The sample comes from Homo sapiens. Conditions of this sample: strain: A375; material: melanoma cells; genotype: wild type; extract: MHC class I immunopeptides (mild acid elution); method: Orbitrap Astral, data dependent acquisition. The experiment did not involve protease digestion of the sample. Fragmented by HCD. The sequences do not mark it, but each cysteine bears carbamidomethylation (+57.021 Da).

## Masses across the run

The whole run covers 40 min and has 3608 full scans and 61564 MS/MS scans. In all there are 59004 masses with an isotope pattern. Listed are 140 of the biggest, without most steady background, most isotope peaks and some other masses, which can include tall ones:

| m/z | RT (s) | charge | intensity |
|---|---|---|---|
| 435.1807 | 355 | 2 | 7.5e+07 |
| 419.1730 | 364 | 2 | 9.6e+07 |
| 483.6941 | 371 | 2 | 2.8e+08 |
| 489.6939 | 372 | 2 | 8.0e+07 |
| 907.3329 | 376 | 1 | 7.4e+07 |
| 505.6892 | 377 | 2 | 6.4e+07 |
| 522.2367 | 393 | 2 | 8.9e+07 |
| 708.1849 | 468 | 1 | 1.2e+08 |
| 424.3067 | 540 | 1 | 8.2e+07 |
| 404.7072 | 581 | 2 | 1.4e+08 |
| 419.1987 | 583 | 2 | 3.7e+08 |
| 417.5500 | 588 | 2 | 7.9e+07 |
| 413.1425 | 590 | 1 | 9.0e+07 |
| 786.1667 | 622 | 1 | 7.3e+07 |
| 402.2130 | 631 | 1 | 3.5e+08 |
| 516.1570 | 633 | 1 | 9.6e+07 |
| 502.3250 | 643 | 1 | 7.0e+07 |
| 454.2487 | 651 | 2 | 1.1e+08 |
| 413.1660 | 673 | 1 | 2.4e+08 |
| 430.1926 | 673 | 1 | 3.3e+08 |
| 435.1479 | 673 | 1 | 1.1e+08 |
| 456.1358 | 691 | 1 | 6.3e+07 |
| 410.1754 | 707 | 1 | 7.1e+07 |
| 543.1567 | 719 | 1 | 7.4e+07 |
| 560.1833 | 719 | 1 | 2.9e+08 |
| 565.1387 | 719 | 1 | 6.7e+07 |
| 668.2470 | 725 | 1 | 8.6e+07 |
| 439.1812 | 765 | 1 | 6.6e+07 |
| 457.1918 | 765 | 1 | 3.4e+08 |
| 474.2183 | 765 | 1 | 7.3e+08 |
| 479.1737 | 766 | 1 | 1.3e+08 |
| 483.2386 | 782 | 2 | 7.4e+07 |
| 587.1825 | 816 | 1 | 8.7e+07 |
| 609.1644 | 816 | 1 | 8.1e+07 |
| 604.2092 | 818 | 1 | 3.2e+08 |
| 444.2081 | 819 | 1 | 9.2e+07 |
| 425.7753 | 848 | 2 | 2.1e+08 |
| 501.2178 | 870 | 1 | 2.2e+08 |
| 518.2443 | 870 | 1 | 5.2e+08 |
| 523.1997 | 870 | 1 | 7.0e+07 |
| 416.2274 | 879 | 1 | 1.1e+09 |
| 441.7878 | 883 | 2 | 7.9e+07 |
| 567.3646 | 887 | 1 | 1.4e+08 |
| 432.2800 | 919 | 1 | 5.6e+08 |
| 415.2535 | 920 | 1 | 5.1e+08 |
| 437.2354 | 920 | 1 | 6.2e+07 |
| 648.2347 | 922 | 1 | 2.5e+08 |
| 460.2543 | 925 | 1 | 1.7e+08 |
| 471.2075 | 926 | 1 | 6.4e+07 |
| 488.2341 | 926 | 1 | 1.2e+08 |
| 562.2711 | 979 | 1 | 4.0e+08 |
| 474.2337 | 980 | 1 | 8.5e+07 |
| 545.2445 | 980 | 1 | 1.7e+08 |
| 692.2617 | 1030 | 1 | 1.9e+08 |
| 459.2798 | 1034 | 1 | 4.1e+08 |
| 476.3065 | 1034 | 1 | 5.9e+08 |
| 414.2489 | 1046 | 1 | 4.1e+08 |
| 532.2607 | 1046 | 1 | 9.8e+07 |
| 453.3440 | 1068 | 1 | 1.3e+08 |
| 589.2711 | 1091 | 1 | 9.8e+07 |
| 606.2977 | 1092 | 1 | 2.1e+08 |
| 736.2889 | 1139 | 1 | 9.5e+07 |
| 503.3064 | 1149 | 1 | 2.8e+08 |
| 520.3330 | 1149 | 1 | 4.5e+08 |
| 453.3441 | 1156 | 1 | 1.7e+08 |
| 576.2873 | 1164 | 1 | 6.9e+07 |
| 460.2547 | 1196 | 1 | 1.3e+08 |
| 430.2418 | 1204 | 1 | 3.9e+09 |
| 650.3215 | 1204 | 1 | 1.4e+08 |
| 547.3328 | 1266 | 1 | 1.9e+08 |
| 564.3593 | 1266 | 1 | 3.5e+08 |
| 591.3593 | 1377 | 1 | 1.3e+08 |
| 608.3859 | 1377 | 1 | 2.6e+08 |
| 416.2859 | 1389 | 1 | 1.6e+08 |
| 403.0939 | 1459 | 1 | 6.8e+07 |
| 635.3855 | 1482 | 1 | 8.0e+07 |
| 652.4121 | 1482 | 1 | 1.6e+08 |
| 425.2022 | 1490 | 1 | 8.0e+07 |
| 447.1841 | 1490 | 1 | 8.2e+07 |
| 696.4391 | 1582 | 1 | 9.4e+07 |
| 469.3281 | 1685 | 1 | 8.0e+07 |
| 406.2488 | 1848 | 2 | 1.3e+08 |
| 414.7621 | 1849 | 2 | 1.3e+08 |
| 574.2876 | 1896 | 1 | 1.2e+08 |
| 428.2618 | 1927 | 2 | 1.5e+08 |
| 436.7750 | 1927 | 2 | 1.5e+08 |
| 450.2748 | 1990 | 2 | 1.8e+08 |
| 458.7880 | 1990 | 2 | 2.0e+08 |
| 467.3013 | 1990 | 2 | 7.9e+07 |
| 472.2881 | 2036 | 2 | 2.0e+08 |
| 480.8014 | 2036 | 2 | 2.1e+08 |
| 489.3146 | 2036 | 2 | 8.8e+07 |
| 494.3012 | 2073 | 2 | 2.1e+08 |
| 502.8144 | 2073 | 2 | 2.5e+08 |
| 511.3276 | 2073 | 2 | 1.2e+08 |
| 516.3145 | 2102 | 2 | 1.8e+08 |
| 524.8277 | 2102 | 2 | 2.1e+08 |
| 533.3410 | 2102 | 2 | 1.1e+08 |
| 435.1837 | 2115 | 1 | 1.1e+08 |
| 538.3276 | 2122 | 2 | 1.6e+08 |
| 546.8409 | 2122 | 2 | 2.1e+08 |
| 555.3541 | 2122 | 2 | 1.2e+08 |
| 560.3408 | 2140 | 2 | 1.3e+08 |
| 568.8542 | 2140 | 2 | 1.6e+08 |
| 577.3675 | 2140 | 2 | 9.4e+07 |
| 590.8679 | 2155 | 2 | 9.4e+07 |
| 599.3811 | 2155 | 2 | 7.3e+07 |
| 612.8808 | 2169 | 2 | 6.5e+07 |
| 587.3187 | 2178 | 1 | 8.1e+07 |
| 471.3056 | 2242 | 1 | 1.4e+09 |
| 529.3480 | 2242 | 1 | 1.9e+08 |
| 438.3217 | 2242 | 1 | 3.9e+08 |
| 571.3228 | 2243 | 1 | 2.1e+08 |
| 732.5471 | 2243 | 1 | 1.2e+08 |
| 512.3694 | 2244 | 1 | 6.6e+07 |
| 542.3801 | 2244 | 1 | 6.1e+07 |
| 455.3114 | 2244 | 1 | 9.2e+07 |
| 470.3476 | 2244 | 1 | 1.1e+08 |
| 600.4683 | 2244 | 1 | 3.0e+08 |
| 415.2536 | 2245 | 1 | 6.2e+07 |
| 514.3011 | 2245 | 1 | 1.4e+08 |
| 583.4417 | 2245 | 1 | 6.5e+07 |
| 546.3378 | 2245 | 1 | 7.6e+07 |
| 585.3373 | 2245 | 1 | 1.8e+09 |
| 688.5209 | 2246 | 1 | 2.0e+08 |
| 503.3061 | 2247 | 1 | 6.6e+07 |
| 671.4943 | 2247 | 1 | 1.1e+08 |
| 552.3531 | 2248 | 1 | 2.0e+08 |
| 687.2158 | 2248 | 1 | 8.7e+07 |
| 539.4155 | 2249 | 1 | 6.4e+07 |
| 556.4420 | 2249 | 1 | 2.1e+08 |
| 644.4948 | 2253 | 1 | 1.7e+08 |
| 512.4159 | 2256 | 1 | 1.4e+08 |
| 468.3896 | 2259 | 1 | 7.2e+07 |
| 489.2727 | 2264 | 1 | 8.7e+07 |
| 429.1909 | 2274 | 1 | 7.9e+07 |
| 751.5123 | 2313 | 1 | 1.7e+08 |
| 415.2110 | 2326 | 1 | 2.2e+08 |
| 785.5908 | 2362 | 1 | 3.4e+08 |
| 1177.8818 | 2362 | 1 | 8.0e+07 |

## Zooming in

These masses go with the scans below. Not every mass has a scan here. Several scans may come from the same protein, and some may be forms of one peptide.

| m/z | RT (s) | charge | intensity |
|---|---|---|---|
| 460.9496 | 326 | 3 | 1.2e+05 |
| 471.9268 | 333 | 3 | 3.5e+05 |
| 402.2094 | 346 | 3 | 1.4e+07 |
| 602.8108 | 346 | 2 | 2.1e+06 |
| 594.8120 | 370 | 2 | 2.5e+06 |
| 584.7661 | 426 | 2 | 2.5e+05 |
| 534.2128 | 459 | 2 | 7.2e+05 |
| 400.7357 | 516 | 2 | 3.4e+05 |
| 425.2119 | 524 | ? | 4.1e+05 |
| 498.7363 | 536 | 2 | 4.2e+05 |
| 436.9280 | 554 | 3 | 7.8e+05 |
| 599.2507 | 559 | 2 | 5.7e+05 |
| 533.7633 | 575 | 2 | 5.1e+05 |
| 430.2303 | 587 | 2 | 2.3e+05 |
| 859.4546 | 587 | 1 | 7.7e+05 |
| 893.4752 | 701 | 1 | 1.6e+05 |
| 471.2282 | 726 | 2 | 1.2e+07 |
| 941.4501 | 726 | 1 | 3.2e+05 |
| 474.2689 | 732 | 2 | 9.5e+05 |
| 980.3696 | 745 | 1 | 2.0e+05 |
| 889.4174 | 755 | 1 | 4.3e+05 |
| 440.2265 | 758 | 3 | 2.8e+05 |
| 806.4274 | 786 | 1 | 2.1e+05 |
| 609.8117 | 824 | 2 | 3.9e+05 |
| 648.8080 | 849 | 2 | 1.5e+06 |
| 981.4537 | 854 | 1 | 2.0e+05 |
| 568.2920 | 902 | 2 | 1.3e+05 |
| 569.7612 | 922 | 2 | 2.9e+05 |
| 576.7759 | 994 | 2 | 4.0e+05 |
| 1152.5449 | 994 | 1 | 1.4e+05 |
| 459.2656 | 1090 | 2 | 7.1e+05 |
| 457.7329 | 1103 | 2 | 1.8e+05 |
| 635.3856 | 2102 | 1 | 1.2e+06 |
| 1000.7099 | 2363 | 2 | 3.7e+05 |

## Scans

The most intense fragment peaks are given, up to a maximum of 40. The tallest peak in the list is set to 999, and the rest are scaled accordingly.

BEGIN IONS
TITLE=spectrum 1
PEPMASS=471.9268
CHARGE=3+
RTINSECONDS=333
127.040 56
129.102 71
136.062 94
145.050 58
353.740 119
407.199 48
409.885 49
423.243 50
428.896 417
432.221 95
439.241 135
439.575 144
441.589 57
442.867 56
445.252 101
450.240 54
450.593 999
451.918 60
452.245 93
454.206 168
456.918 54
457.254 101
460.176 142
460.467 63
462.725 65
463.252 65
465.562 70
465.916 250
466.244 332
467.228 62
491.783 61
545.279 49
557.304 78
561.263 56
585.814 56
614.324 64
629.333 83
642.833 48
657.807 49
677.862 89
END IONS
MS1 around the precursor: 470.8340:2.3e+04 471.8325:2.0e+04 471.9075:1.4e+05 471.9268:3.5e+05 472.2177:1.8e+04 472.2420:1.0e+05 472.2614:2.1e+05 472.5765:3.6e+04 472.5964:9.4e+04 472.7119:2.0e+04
Peak labels: 432.221 y3; 561.263 y4; 629.333 y10^2; 353.740 b6^2; 491.783 b8^2; 450.593 precursor-CH4SO^3; 466.244 precursor-NH3^3
Best candidate: RPPKVKM(+15.99)EQRE, probability 0.90

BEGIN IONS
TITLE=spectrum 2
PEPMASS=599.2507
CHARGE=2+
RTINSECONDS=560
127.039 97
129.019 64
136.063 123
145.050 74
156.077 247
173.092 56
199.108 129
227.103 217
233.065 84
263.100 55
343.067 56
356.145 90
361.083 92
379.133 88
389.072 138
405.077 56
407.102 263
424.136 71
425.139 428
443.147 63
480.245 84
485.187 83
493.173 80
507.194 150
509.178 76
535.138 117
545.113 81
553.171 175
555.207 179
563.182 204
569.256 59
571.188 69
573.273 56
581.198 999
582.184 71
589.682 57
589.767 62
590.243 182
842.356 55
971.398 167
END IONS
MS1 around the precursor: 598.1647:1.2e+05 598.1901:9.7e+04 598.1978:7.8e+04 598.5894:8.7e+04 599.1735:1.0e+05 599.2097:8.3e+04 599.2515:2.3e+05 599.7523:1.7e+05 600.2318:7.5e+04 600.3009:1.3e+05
Peak labels: 156.077 y1; 842.356 y7; 227.103 b2; 356.145 b3; 485.187 b4; 199.108 a2; 590.243 precursor-H2O^2
Best candidate: PEEEEDELAH, probability 0.99

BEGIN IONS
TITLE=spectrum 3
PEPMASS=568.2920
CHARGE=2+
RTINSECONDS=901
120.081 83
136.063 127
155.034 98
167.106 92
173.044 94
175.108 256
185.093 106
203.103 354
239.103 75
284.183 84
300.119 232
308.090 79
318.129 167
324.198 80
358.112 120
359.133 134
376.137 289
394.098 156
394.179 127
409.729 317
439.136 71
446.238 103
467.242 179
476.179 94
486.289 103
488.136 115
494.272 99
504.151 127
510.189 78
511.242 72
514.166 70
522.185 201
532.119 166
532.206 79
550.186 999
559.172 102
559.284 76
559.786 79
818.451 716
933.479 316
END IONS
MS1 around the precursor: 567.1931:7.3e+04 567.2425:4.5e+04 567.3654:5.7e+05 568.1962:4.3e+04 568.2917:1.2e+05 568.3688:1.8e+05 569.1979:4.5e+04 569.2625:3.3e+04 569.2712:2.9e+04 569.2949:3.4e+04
Peak labels: 239.103 y2; 494.272 y4; 818.451 y7; 409.729 y7^2; 933.479 y8; 467.242 y8^2; 203.103 b2; 318.129 b3; 185.093 b2-H2O; 300.119 b3-H2O; 175.108 a2; 559.284 precursor-H2O^2; 559.786 precursor-H2O^2 13C
Best candidate: TTDPNIRVGY, probability 0.90

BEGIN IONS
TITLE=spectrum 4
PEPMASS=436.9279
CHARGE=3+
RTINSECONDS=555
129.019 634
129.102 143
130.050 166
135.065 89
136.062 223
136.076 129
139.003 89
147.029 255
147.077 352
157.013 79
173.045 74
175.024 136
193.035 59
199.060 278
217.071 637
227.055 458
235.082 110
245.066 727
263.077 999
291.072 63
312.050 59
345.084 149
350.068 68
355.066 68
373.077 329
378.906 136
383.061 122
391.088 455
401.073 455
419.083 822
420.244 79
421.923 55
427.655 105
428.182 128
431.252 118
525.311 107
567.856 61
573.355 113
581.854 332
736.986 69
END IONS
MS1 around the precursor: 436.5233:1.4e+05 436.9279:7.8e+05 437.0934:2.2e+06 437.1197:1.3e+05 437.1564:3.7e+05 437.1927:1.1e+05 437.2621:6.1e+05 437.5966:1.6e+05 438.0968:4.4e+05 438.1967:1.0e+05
Peak labels: 147.077 y1; 573.355 y9^2; 420.244 b6^2; 525.311 b8^2; 581.854 b9^2; 130.050 y1-NH3; 431.252 precursor-NH3^3; 136.076 imm. Y
Best candidate: YKKYQKPIIQ, probability 0.90

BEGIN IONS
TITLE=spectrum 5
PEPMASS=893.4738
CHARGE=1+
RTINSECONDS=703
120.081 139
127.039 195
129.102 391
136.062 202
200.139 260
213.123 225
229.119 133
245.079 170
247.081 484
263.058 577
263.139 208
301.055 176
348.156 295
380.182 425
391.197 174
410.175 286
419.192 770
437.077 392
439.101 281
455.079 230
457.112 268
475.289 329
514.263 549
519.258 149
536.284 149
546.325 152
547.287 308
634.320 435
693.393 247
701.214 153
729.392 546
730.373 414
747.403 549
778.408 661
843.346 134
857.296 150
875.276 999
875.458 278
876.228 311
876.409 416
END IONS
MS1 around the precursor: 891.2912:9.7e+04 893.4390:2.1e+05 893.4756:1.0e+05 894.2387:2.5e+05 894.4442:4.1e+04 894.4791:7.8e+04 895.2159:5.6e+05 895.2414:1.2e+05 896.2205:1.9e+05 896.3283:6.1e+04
Peak labels: 475.289 y4; 546.325 y5; 693.393 y6; 348.156 b3; 419.192 b4; 547.287 b5; 634.320 b6; 747.403 b7; 729.392 b7-H2O; 730.373 b7-NH3; 391.197 a4; 875.458 precursor-H2O; 120.081 imm. F
Best candidate: AEFAKSLQ, probability 0.99

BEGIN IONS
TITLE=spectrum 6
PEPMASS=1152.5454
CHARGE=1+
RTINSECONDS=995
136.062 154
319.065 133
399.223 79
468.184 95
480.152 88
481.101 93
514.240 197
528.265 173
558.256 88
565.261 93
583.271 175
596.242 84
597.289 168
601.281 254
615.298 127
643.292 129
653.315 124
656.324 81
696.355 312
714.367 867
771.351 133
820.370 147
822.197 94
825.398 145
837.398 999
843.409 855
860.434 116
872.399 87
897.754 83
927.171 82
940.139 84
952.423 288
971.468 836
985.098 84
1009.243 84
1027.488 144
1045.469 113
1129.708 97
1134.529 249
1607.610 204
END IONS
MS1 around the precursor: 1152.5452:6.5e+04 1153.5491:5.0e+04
Peak labels: 653.315 y5; 837.398 y7; 952.423 y8; 601.281 b6; 714.367 b7; 843.409 b8; 971.468 b9; 820.370 y7-NH3; 583.271 b6-H2O; 696.355 b7-H2O; 825.398 b8-H2O; 1134.529 precursor-H2O; 399.223 int(PSTL); 528.265 int(PSTLE); 656.324 int(PSTLEQ)
Best candidate: VTDPSTLEQY, probability 0.99

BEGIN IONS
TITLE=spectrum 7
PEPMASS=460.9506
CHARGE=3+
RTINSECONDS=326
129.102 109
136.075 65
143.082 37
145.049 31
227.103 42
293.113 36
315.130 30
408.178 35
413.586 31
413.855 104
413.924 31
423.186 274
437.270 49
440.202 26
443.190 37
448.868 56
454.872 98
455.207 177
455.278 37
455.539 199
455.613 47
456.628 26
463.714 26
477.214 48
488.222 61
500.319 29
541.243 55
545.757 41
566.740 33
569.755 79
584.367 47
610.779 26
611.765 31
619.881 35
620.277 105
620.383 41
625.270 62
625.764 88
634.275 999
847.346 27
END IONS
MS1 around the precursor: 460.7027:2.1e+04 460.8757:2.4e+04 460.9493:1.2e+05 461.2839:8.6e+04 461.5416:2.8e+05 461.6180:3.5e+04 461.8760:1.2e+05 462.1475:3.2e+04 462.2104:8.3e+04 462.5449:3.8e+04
Peak labels: 500.319 y4; 584.367 y11^2; 619.881 y12^2; 437.270 y13^3; 143.082 b2; 129.102 y1-H2O; 455.278 precursor-NH3^3; 455.613 precursor-NH3^3 13C; 620.383 y12^2 13C
Best candidate: AAAKAPTKAAPKQK, probability 0.35; alternatively KHLKQYAPLLAV, probability 0.15; alternatively something else, probability 0.50

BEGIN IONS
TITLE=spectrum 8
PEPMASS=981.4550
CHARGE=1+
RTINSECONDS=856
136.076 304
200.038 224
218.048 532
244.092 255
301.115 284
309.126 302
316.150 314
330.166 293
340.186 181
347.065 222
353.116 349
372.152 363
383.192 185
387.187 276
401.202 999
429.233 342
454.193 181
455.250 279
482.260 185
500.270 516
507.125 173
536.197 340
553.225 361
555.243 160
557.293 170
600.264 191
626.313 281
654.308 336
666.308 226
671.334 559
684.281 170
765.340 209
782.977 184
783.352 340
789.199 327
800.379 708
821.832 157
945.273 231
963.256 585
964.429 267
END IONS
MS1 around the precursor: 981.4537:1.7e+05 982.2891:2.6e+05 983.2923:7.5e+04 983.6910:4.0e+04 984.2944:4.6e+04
Peak labels: 553.225 y5; 666.308 y6; 316.150 b3; 429.233 b4; 500.270 b5; 557.293 b6; 671.334 b7; 800.379 b8; 536.197 y5-NH3; 482.260 b5-H2O; 654.308 b7-NH3; 783.352 b8-NH3; 964.429 precursor-NH3; 301.115 int(GNE); 330.166 int(TDL); 372.152 int(AGNE); 401.202 int(TDLA); 136.076 imm. Y
Best candidate: VTDLAGNEY, probability 0.99

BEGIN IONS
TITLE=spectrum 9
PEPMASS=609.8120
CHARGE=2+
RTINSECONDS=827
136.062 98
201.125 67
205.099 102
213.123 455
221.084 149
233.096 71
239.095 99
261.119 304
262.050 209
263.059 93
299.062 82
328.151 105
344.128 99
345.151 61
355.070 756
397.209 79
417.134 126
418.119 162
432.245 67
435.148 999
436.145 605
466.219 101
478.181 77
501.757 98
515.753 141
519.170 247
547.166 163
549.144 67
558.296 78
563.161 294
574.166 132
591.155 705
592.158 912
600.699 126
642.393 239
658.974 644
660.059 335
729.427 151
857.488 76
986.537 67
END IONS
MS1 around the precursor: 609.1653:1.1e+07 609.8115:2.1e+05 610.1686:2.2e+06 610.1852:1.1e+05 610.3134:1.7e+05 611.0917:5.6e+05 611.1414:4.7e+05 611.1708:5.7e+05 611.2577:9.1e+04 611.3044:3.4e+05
Peak labels: 642.393 y6; 729.427 y7; 857.488 y8; 986.537 y9; 233.096 b2; 466.219 b8^2; 515.753 b9^2; 344.128 b3-H2O; 205.099 a2
Best candidate: MTEQSPTRVLG, probability 0.90

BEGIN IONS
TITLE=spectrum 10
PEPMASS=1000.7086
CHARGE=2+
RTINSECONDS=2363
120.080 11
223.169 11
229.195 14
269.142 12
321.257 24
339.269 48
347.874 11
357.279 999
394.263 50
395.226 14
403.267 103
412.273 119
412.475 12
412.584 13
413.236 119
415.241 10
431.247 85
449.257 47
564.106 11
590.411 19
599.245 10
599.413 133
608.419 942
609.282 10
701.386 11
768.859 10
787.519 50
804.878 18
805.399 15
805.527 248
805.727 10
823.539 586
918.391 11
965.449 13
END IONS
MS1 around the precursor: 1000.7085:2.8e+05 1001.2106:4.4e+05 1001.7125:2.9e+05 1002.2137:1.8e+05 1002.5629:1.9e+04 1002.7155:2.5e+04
Peak labels: -
Best candidate: no confident match

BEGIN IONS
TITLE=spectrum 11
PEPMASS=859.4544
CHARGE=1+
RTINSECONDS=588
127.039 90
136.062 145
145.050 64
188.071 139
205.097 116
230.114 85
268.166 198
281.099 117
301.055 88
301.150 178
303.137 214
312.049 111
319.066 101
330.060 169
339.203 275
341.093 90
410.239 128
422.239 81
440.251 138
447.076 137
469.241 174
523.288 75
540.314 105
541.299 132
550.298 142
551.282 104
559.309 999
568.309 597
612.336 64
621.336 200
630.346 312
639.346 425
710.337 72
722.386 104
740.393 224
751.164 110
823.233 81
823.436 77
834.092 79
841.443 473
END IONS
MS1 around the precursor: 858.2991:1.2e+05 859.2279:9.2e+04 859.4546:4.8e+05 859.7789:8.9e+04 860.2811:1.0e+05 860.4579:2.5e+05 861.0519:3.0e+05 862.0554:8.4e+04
Peak labels: 559.309 y6; 630.346 y7; 230.114 b2; 301.150 b3; 469.241 b5; 568.309 b6; 639.346 b7; 740.393 b8; 541.299 y6-H2O; 612.336 y7-H2O; 550.298 b6-H2O; 551.282 b6-NH3; 621.336 b7-H2O; 722.386 b8-H2O; 540.314 a6; 841.443 precursor-H2O; 268.166 int(PAV); 339.203 int(APAV); 440.251 int(PAVAT)
Best candidate: TQAPAVATT, probability 0.99

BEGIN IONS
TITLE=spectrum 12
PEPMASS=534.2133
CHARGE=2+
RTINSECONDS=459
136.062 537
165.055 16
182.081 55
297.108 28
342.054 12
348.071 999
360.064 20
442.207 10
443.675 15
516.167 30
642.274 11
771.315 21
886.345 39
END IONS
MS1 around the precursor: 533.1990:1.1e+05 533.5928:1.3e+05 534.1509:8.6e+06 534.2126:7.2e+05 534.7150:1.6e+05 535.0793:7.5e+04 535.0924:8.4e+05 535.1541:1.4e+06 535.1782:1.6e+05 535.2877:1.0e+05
Peak labels: 182.081 y1; 297.108 y2; 642.274 b6; 771.315 b7; 886.345 b8; 443.675 b8^2
Best candidate: GPKDEDEDY, probability 0.90

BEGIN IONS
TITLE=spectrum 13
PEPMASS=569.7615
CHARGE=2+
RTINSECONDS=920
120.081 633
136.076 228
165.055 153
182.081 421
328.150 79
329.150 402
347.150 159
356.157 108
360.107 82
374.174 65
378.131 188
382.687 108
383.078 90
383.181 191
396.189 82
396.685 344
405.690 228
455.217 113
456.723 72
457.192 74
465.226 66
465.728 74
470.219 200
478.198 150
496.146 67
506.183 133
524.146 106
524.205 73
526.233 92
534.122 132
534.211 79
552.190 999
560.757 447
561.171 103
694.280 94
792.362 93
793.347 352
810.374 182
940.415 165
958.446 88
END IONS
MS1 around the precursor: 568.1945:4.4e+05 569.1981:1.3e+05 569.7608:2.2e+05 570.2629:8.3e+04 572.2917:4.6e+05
Peak labels: 182.081 y1; 329.150 y2; 356.157 b6^2; 810.374 b7; 405.690 b7^2; 694.280 b6-NH3; 347.150 b6-H2O^2; 792.362 b7-H2O; 793.347 b7-NH3; 396.685 b7-H2O^2; 940.415 b8-NH3; 470.219 b8-H2O^2; 560.757 precursor-H2O^2; 120.081 imm. F; 136.076 imm. Y
Best candidate: QTETHNVFY, probability 0.85; alternatively something else, probability 0.15

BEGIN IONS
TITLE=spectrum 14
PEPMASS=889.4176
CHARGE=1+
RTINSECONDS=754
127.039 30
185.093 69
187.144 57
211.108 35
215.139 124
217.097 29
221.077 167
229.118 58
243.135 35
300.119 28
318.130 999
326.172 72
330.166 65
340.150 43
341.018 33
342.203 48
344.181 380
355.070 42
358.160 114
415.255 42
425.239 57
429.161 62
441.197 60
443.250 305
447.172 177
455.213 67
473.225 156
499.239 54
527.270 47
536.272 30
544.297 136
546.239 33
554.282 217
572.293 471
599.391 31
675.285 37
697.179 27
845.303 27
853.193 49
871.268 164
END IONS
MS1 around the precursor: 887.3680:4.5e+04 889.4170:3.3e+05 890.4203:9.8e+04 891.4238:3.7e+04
Peak labels: 221.077 y2; 318.130 y3; 447.172 y4; 546.239 y5; 675.285 y6; 215.139 b2; 344.181 b3; 443.250 b4; 572.293 b5; 300.119 y3-H2O; 429.161 y4-H2O; 425.239 b4-H2O; 554.282 b5-H2O; 187.144 a2; 415.255 a4; 544.297 a5; 185.093 int(PS); 211.108 int(EV-H2O); 229.118 int(EV); 243.135 int(LE); 326.172 int(VEP); 340.150 int(EVE-H2O); 342.203 int(LEV); 358.160 int(EVE); 455.213 int(EVEP)
Best candidate: TLEVEPSD, probability 0.99

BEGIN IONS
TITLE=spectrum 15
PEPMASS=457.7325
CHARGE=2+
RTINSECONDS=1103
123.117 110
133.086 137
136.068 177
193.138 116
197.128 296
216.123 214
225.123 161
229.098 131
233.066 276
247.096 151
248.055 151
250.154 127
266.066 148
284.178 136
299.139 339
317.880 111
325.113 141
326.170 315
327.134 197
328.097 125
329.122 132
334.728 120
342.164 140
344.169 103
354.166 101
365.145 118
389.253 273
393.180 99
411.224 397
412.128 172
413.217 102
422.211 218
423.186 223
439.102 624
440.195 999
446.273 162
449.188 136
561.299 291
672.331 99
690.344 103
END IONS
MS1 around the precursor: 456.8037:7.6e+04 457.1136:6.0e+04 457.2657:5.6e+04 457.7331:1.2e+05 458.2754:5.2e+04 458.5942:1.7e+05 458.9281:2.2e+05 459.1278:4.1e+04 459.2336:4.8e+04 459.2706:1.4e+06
Peak labels: 389.253 y3; 446.273 y4; 561.299 y5; 690.344 y6; 225.123 b2; 354.166 b3; 672.331 y6-H2O; 197.128 a2; 326.170 a3
Best candidate: (-17.03)-QLEDGRTL, probability 0.99

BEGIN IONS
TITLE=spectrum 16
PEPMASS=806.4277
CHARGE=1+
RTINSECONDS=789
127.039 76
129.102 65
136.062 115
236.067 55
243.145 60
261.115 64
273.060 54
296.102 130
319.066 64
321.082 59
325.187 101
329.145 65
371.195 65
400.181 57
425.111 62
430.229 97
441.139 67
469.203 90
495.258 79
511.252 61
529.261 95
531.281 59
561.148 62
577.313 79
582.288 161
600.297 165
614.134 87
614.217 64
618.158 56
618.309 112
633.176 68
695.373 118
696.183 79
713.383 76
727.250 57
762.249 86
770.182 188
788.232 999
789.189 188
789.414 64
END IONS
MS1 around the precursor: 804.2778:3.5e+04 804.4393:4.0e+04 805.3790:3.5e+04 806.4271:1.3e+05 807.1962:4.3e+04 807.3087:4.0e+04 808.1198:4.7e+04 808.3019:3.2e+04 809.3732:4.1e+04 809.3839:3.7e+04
Peak labels: 430.229 b5; 531.281 b6; 618.309 b7; 325.187 b4-H2O; 600.297 b7-H2O; 713.383 b8-H2O; 789.414 precursor-NH3
Best candidate: AISASTSLG, probability 0.90

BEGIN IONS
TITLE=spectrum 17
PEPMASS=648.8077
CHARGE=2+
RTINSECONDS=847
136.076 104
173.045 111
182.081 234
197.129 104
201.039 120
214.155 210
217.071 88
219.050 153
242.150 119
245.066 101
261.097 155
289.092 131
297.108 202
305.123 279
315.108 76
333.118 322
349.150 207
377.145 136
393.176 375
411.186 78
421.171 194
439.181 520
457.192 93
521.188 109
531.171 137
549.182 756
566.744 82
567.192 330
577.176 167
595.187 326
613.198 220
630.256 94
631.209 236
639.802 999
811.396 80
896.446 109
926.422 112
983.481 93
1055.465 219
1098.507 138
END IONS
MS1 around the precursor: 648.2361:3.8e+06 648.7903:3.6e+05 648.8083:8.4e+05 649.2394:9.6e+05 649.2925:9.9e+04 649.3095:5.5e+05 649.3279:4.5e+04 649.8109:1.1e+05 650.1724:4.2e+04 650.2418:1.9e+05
Peak labels: 182.081 y1; 297.108 y2; 811.396 y7; 926.422 y8; 1055.465 y9; 242.150 b2; 896.446 b8-NH3; 983.481 b9-NH3; 1098.507 b10-NH3; 214.155 a2; 639.802 precursor-H2O^2; 136.076 imm. Y
Best candidate: QLEDGRTLSDY, probability 0.99

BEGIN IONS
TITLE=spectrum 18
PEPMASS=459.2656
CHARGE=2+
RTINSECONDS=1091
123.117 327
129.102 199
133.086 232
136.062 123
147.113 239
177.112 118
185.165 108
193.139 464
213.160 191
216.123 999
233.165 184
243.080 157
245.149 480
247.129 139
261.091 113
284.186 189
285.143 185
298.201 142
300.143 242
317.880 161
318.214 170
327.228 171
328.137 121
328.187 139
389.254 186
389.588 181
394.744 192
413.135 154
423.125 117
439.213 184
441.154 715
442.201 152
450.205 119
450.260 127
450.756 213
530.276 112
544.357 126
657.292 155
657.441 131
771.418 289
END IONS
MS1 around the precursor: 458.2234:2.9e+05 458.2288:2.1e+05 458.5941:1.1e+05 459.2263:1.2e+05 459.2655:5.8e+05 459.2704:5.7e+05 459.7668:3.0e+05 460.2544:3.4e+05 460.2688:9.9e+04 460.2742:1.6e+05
Peak labels: 147.113 y1; 544.357 y5; 657.441 y6; 394.744 y7^2; 261.091 b2; 530.276 b4; 771.418 b7; 129.102 y1-H2O; 243.080 b2-H2O; 450.260 precursor-H2O^2; 450.756 precursor-NH3^2
Best candidate: EMLRAAVK, probability 0.90; alternatively EMLIAGRK, probability 0.10

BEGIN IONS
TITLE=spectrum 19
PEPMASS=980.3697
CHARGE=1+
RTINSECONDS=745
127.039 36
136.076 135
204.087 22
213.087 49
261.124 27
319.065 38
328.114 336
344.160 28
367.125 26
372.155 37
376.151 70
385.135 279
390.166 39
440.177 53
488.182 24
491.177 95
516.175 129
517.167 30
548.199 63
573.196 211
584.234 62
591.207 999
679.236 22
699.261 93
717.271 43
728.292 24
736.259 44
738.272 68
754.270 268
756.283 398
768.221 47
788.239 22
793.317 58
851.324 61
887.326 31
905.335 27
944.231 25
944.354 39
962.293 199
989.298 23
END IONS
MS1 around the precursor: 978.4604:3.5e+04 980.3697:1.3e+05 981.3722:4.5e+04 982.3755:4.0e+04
Peak labels: 591.207 y6; 754.270 y7; 851.324 y8; 390.166 b3; 717.271 b6; 905.335 b8; 573.196 y6-H2O; 736.259 y7-H2O; 584.234 b5-H2O; 699.261 b6-H2O; 756.283 b7-H2O; 887.326 b8-H2O; 213.087 int(PD); 261.124 int(PY); 328.114 int(PDD); 376.151 int(YPD); 385.135 int(PDDG); 491.177 int(YPDD); 516.175 int(PDDGM); 136.076 imm. Y
Best candidate: EPYPDDGMG, probability 0.99

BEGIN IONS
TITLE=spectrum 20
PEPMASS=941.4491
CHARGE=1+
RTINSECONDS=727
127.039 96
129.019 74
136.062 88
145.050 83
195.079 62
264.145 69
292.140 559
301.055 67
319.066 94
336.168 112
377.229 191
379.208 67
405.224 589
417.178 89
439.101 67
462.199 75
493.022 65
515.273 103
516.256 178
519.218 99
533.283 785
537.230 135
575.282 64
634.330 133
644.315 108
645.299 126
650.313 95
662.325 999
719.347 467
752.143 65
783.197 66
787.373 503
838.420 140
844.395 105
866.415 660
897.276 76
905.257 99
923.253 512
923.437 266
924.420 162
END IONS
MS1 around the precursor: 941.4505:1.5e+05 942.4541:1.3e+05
Peak labels: 537.230 y5; 650.313 y6; 787.373 y7; 844.395 y8; 292.140 b3; 405.224 b4; 533.283 b5; 662.325 b6; 719.347 b7; 866.415 b8; 519.218 y5-H2O; 515.273 b5-H2O; 516.256 b5-NH3; 644.315 b6-H2O; 645.299 b6-NH3; 264.145 a3; 377.229 a4; 634.330 a6; 838.420 a8; 923.437 precursor-H2O; 924.420 precursor-NH3; 379.208 int(HLQ); 462.199 int(QEGF)
Best candidate: PGHLQEGFG, probability 0.99

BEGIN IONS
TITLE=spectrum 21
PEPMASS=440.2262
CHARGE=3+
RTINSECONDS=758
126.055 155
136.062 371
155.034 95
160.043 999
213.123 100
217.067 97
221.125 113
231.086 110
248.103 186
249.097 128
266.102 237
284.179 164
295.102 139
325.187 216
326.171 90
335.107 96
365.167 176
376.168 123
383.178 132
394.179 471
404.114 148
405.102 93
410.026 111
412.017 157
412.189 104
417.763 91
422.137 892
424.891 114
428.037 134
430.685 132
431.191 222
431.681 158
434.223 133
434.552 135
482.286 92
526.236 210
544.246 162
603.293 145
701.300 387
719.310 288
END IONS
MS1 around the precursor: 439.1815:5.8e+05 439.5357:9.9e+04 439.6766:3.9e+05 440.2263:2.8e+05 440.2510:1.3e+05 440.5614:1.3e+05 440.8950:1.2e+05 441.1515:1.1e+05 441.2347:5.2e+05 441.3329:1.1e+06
Peak labels: 417.763 y7^2; 482.286 y8^2; 434.223 precursor-H2O^3; 434.552 precursor-NH3^3
Best candidate: (-17.03)-QDEEKNKKFGL, probability 0.60; alternatively IDPSTGERFPVT, probability 0.10; alternatively something else, probability 0.30

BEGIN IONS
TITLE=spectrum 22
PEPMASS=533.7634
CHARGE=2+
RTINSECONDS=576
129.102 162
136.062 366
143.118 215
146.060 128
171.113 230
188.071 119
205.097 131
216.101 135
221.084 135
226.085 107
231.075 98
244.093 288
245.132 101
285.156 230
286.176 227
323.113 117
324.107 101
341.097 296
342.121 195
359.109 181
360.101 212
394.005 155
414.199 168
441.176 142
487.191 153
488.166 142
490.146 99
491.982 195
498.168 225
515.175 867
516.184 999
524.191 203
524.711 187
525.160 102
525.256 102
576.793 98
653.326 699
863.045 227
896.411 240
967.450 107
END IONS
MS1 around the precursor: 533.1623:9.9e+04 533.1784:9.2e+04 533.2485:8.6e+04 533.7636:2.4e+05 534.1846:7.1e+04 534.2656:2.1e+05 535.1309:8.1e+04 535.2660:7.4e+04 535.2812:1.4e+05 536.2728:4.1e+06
Peak labels: 653.326 y6; 896.411 y8; 967.450 y9; 171.113 b2; 285.156 b3; 414.199 b4; 143.118 a2
Best candidate: VANEPASHLE, probability 0.90

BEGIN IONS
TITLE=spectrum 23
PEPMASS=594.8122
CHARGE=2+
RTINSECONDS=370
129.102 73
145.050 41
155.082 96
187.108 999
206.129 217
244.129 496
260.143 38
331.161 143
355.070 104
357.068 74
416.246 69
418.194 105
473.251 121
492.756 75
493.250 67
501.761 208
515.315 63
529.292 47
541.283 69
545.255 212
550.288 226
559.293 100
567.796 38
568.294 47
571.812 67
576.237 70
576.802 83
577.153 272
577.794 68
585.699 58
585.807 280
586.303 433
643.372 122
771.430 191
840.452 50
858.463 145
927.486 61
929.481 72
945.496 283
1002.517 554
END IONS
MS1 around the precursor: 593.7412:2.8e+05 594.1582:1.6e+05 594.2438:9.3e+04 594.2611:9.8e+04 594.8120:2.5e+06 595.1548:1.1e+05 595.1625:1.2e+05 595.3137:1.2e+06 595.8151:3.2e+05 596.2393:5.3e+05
Peak labels: 187.108 y2; 244.129 y3; 331.161 y4; 418.194 y5; 929.481 y9; 529.292 y10^2; 260.143 b2; 416.246 b3; 515.315 b4; 643.372 b5; 771.430 b6; 858.463 b7; 945.496 b8; 473.251 b8^2; 1002.517 b9; 501.761 b9^2; 550.288 b10^2; 840.452 b7-H2O; 927.486 b8-H2O; 492.756 b9-H2O^2; 493.250 b9-NH3^2; 541.283 b10-H2O^2; 585.807 precursor-H2O^2; 586.303 precursor-NH3^2; 155.082 int(GP)
Best candidate: MKRVQQSSGPA, probability 0.99

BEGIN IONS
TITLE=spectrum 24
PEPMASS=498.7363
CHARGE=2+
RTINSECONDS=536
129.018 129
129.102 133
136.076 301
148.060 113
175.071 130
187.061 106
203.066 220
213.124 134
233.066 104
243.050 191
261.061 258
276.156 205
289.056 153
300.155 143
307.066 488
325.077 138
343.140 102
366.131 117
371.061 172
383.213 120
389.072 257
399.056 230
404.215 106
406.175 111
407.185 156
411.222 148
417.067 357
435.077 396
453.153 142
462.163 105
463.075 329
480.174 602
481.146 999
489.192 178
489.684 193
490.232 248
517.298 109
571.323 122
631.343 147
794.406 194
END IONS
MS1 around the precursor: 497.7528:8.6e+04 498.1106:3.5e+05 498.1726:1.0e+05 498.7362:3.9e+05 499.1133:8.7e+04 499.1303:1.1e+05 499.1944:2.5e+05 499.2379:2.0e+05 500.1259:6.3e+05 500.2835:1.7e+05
Peak labels: 148.060 y1; 276.156 y2; 404.215 y3; 517.298 y4; 631.343 y5; 794.406 y6; 203.066 b2; 366.131 b3; 480.174 b4; 462.163 b4-H2O; 175.071 a2; 136.076 imm. Y
Best candidate: SDYNIQKE, probability 0.99

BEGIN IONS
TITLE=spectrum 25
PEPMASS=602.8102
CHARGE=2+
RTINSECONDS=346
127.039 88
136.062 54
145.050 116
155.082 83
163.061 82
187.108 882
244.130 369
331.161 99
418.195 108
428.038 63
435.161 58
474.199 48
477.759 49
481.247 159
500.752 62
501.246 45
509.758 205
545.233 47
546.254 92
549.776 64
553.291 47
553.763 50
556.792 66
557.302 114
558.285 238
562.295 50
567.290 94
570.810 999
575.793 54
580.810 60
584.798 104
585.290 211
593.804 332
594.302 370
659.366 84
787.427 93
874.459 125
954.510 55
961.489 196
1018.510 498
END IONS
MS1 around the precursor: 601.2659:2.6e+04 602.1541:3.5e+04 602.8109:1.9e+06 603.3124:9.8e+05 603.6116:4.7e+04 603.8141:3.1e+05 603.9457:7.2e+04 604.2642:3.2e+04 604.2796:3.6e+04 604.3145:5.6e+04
Relative to scan 23, the neutral mass is about 16.00 Da heavier. The peaks in common include scan 23's y2, y3, y4 and y5. Shifted by that mass, divided by the ion's charge: scan 23's b5 to 659.366, b6 to 787.427, b7 to 874.459, b8 to 961.489, b8^2 to 481.247.
Peak labels: 187.108 y2; 244.130 y3; 331.161 y4; 418.195 y5; 546.254 y6; 659.366 b5; 787.427 b6; 874.459 b7; 961.489 b8; 481.247 b8^2; 1018.510 b9; 509.758 b9^2; 558.285 b10^2; 954.510 b9-CH4SO; 500.752 b9-H2O^2; 501.246 b9-NH3^2; 549.776 b10-NH3^2; 570.810 precursor-CH4SO^2; 593.804 precursor-H2O^2; 594.302 precursor-NH3^2; 155.082 int(GP)
Best candidate: M(+15.99)KRVQQSSGPA, probability 0.99

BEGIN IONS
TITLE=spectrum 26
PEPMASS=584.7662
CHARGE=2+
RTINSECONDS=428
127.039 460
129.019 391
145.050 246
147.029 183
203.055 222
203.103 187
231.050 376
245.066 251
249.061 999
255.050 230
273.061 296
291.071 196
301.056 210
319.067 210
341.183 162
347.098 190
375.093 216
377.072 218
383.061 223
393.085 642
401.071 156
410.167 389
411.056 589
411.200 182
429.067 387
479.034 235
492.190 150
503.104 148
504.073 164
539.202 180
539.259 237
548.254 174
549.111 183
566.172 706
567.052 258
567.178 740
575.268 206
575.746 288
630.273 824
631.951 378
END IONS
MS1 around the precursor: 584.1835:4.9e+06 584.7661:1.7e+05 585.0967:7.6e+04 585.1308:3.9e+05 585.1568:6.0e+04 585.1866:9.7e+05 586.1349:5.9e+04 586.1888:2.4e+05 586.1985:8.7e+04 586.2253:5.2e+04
Peak labels: 203.103 y2; 630.273 y7; 411.200 b4; 539.259 b5
Best candidate: GPQQQPGSEGPS, probability 0.90

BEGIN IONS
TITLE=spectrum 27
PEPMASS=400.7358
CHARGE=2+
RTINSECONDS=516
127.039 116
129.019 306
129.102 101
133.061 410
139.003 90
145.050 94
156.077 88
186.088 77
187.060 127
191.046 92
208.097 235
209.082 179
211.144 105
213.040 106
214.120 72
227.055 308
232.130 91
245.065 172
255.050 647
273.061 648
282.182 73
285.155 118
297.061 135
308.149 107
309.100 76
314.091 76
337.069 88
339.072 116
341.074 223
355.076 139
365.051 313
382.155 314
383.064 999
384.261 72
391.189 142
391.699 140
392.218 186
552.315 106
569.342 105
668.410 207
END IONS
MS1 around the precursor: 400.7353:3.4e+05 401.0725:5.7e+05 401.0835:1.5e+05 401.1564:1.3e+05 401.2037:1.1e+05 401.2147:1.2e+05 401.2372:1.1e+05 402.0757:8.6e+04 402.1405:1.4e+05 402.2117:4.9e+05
Peak labels: 133.061 y1; 232.130 y2; 384.261 b4; 569.342 b6; 668.410 b7; 214.120 y2-H2O; 552.315 b6-NH3; 392.218 precursor-NH3^2
Best candidate: AKALANVN, probability 0.90

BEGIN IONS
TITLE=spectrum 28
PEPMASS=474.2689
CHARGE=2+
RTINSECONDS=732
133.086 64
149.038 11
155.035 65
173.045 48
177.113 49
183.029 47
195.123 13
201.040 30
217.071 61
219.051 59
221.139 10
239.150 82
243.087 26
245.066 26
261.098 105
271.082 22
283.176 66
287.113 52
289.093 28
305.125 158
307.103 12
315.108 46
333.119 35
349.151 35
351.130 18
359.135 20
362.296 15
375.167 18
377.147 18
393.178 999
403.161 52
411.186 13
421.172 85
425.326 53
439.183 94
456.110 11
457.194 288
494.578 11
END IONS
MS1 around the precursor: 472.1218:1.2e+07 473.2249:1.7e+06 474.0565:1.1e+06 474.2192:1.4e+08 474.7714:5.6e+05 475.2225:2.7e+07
Peak labels: -
Best candidate: FAKALANVN, probability 0.60; alternatively something else, probability 0.40

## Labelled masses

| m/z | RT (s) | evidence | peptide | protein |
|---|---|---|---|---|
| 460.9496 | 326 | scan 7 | AAAKAPTKAAPKQK (only a guess) | RPL24, if the peptide is right |
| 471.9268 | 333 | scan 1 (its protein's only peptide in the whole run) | RPPKVKM(+15.99)EQRE | DNAJC8 (rests on one peptide) |
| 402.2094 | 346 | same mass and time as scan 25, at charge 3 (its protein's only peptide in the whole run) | M(+15.99)KRVQQSSGPA | TIMM10 (rests on one peptide) |
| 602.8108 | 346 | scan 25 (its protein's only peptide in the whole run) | M(+15.99)KRVQQSSGPA | TIMM10 (rests on one peptide) |
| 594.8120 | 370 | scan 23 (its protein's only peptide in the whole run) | MKRVQQSSGPA | TIMM10 (rests on one peptide) |
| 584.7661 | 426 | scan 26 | GPQQQPGSEGPS | TIMM50 |
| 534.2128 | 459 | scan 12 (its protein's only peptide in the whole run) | GPKDEDEDY | SCO1 (rests on one peptide) |
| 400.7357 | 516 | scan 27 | AKALANVN | RPLP1 |
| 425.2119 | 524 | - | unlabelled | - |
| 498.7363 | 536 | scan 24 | SDYNIQKE | UBA52 (or a close relative) |
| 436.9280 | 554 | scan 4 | YKKYQKPIIQ | GUSB |
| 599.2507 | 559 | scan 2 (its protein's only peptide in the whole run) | PEEEEDELAH | CPOX (rests on one peptide) |
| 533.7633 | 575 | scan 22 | VANEPASHLE | GUSB |
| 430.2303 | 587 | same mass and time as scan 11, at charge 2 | TQAPAVATT | RPS2 |
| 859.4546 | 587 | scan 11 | TQAPAVATT | RPS2 |
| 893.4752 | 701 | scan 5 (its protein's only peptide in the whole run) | AEFAKSLQ | MCFD2 (rests on one peptide) |
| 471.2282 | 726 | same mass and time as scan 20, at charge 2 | PGHLQEGFG | SERBP1 |
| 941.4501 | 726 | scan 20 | PGHLQEGFG | SERBP1 |
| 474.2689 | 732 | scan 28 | FAKALANVN (uncertain) | RPLP1, if the peptide is right |
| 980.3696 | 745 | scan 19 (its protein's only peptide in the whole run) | EPYPDDGMG | NDUFB8 (rests on one peptide) |
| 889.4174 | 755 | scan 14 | TLEVEPSD | UBA52 (or a close relative) |
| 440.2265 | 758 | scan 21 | (-17.03)-QDEEKNKKFGL (uncertain) | NQO1, if the peptide is right |
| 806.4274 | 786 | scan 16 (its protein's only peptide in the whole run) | AISASTSLG | MAVS (rests on one peptide) |
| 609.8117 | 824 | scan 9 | MTEQSPTRVLG | GUSB |
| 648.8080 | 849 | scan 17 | QLEDGRTLSDY | UBA52 (or a close relative) |
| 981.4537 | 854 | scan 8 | VTDLAGNEY | IGF2R |
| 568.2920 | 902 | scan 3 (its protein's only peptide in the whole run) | TTDPNIRVGY | HGF (rests on one peptide) |
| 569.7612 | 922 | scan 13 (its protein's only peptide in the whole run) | QTETHNVFY | IL13RA1 (rests on one peptide) |
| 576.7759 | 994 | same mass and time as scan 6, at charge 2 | VTDPSTLEQY | IGF2R |
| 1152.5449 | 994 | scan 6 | VTDPSTLEQY | IGF2R |
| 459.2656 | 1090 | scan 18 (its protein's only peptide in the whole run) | EMLRAAVK | BACC1 (rests on one peptide) |
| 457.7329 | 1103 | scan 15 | (-17.03)-QLEDGRTL | UBA52 (or a close relative) |
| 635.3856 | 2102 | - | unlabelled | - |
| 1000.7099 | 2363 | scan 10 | unlabelled | - |

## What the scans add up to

- Scans 4, 9 and 22: 3 peptides of Beta-glucuronidase (GUSB, P08236). These scans cover residues 448-457, 529-538 and 593-603 of its 651 residues.
- Scans 6 and 8: 2 peptides of Cation-independent mannose-6-phosphate receptor (IGF2R, P11717). These scans cover residues 769-778 and 1086-1094 of its 2491 residues.
- Scans 14, 15, 17 and 24: 4 peptides of Ubiquitin-ribosomal protein eL40 fusion protein (UBA52, P62987). These scans cover residues 14-21 and 49-64 of its 128 residues. Each could also come from a close relative.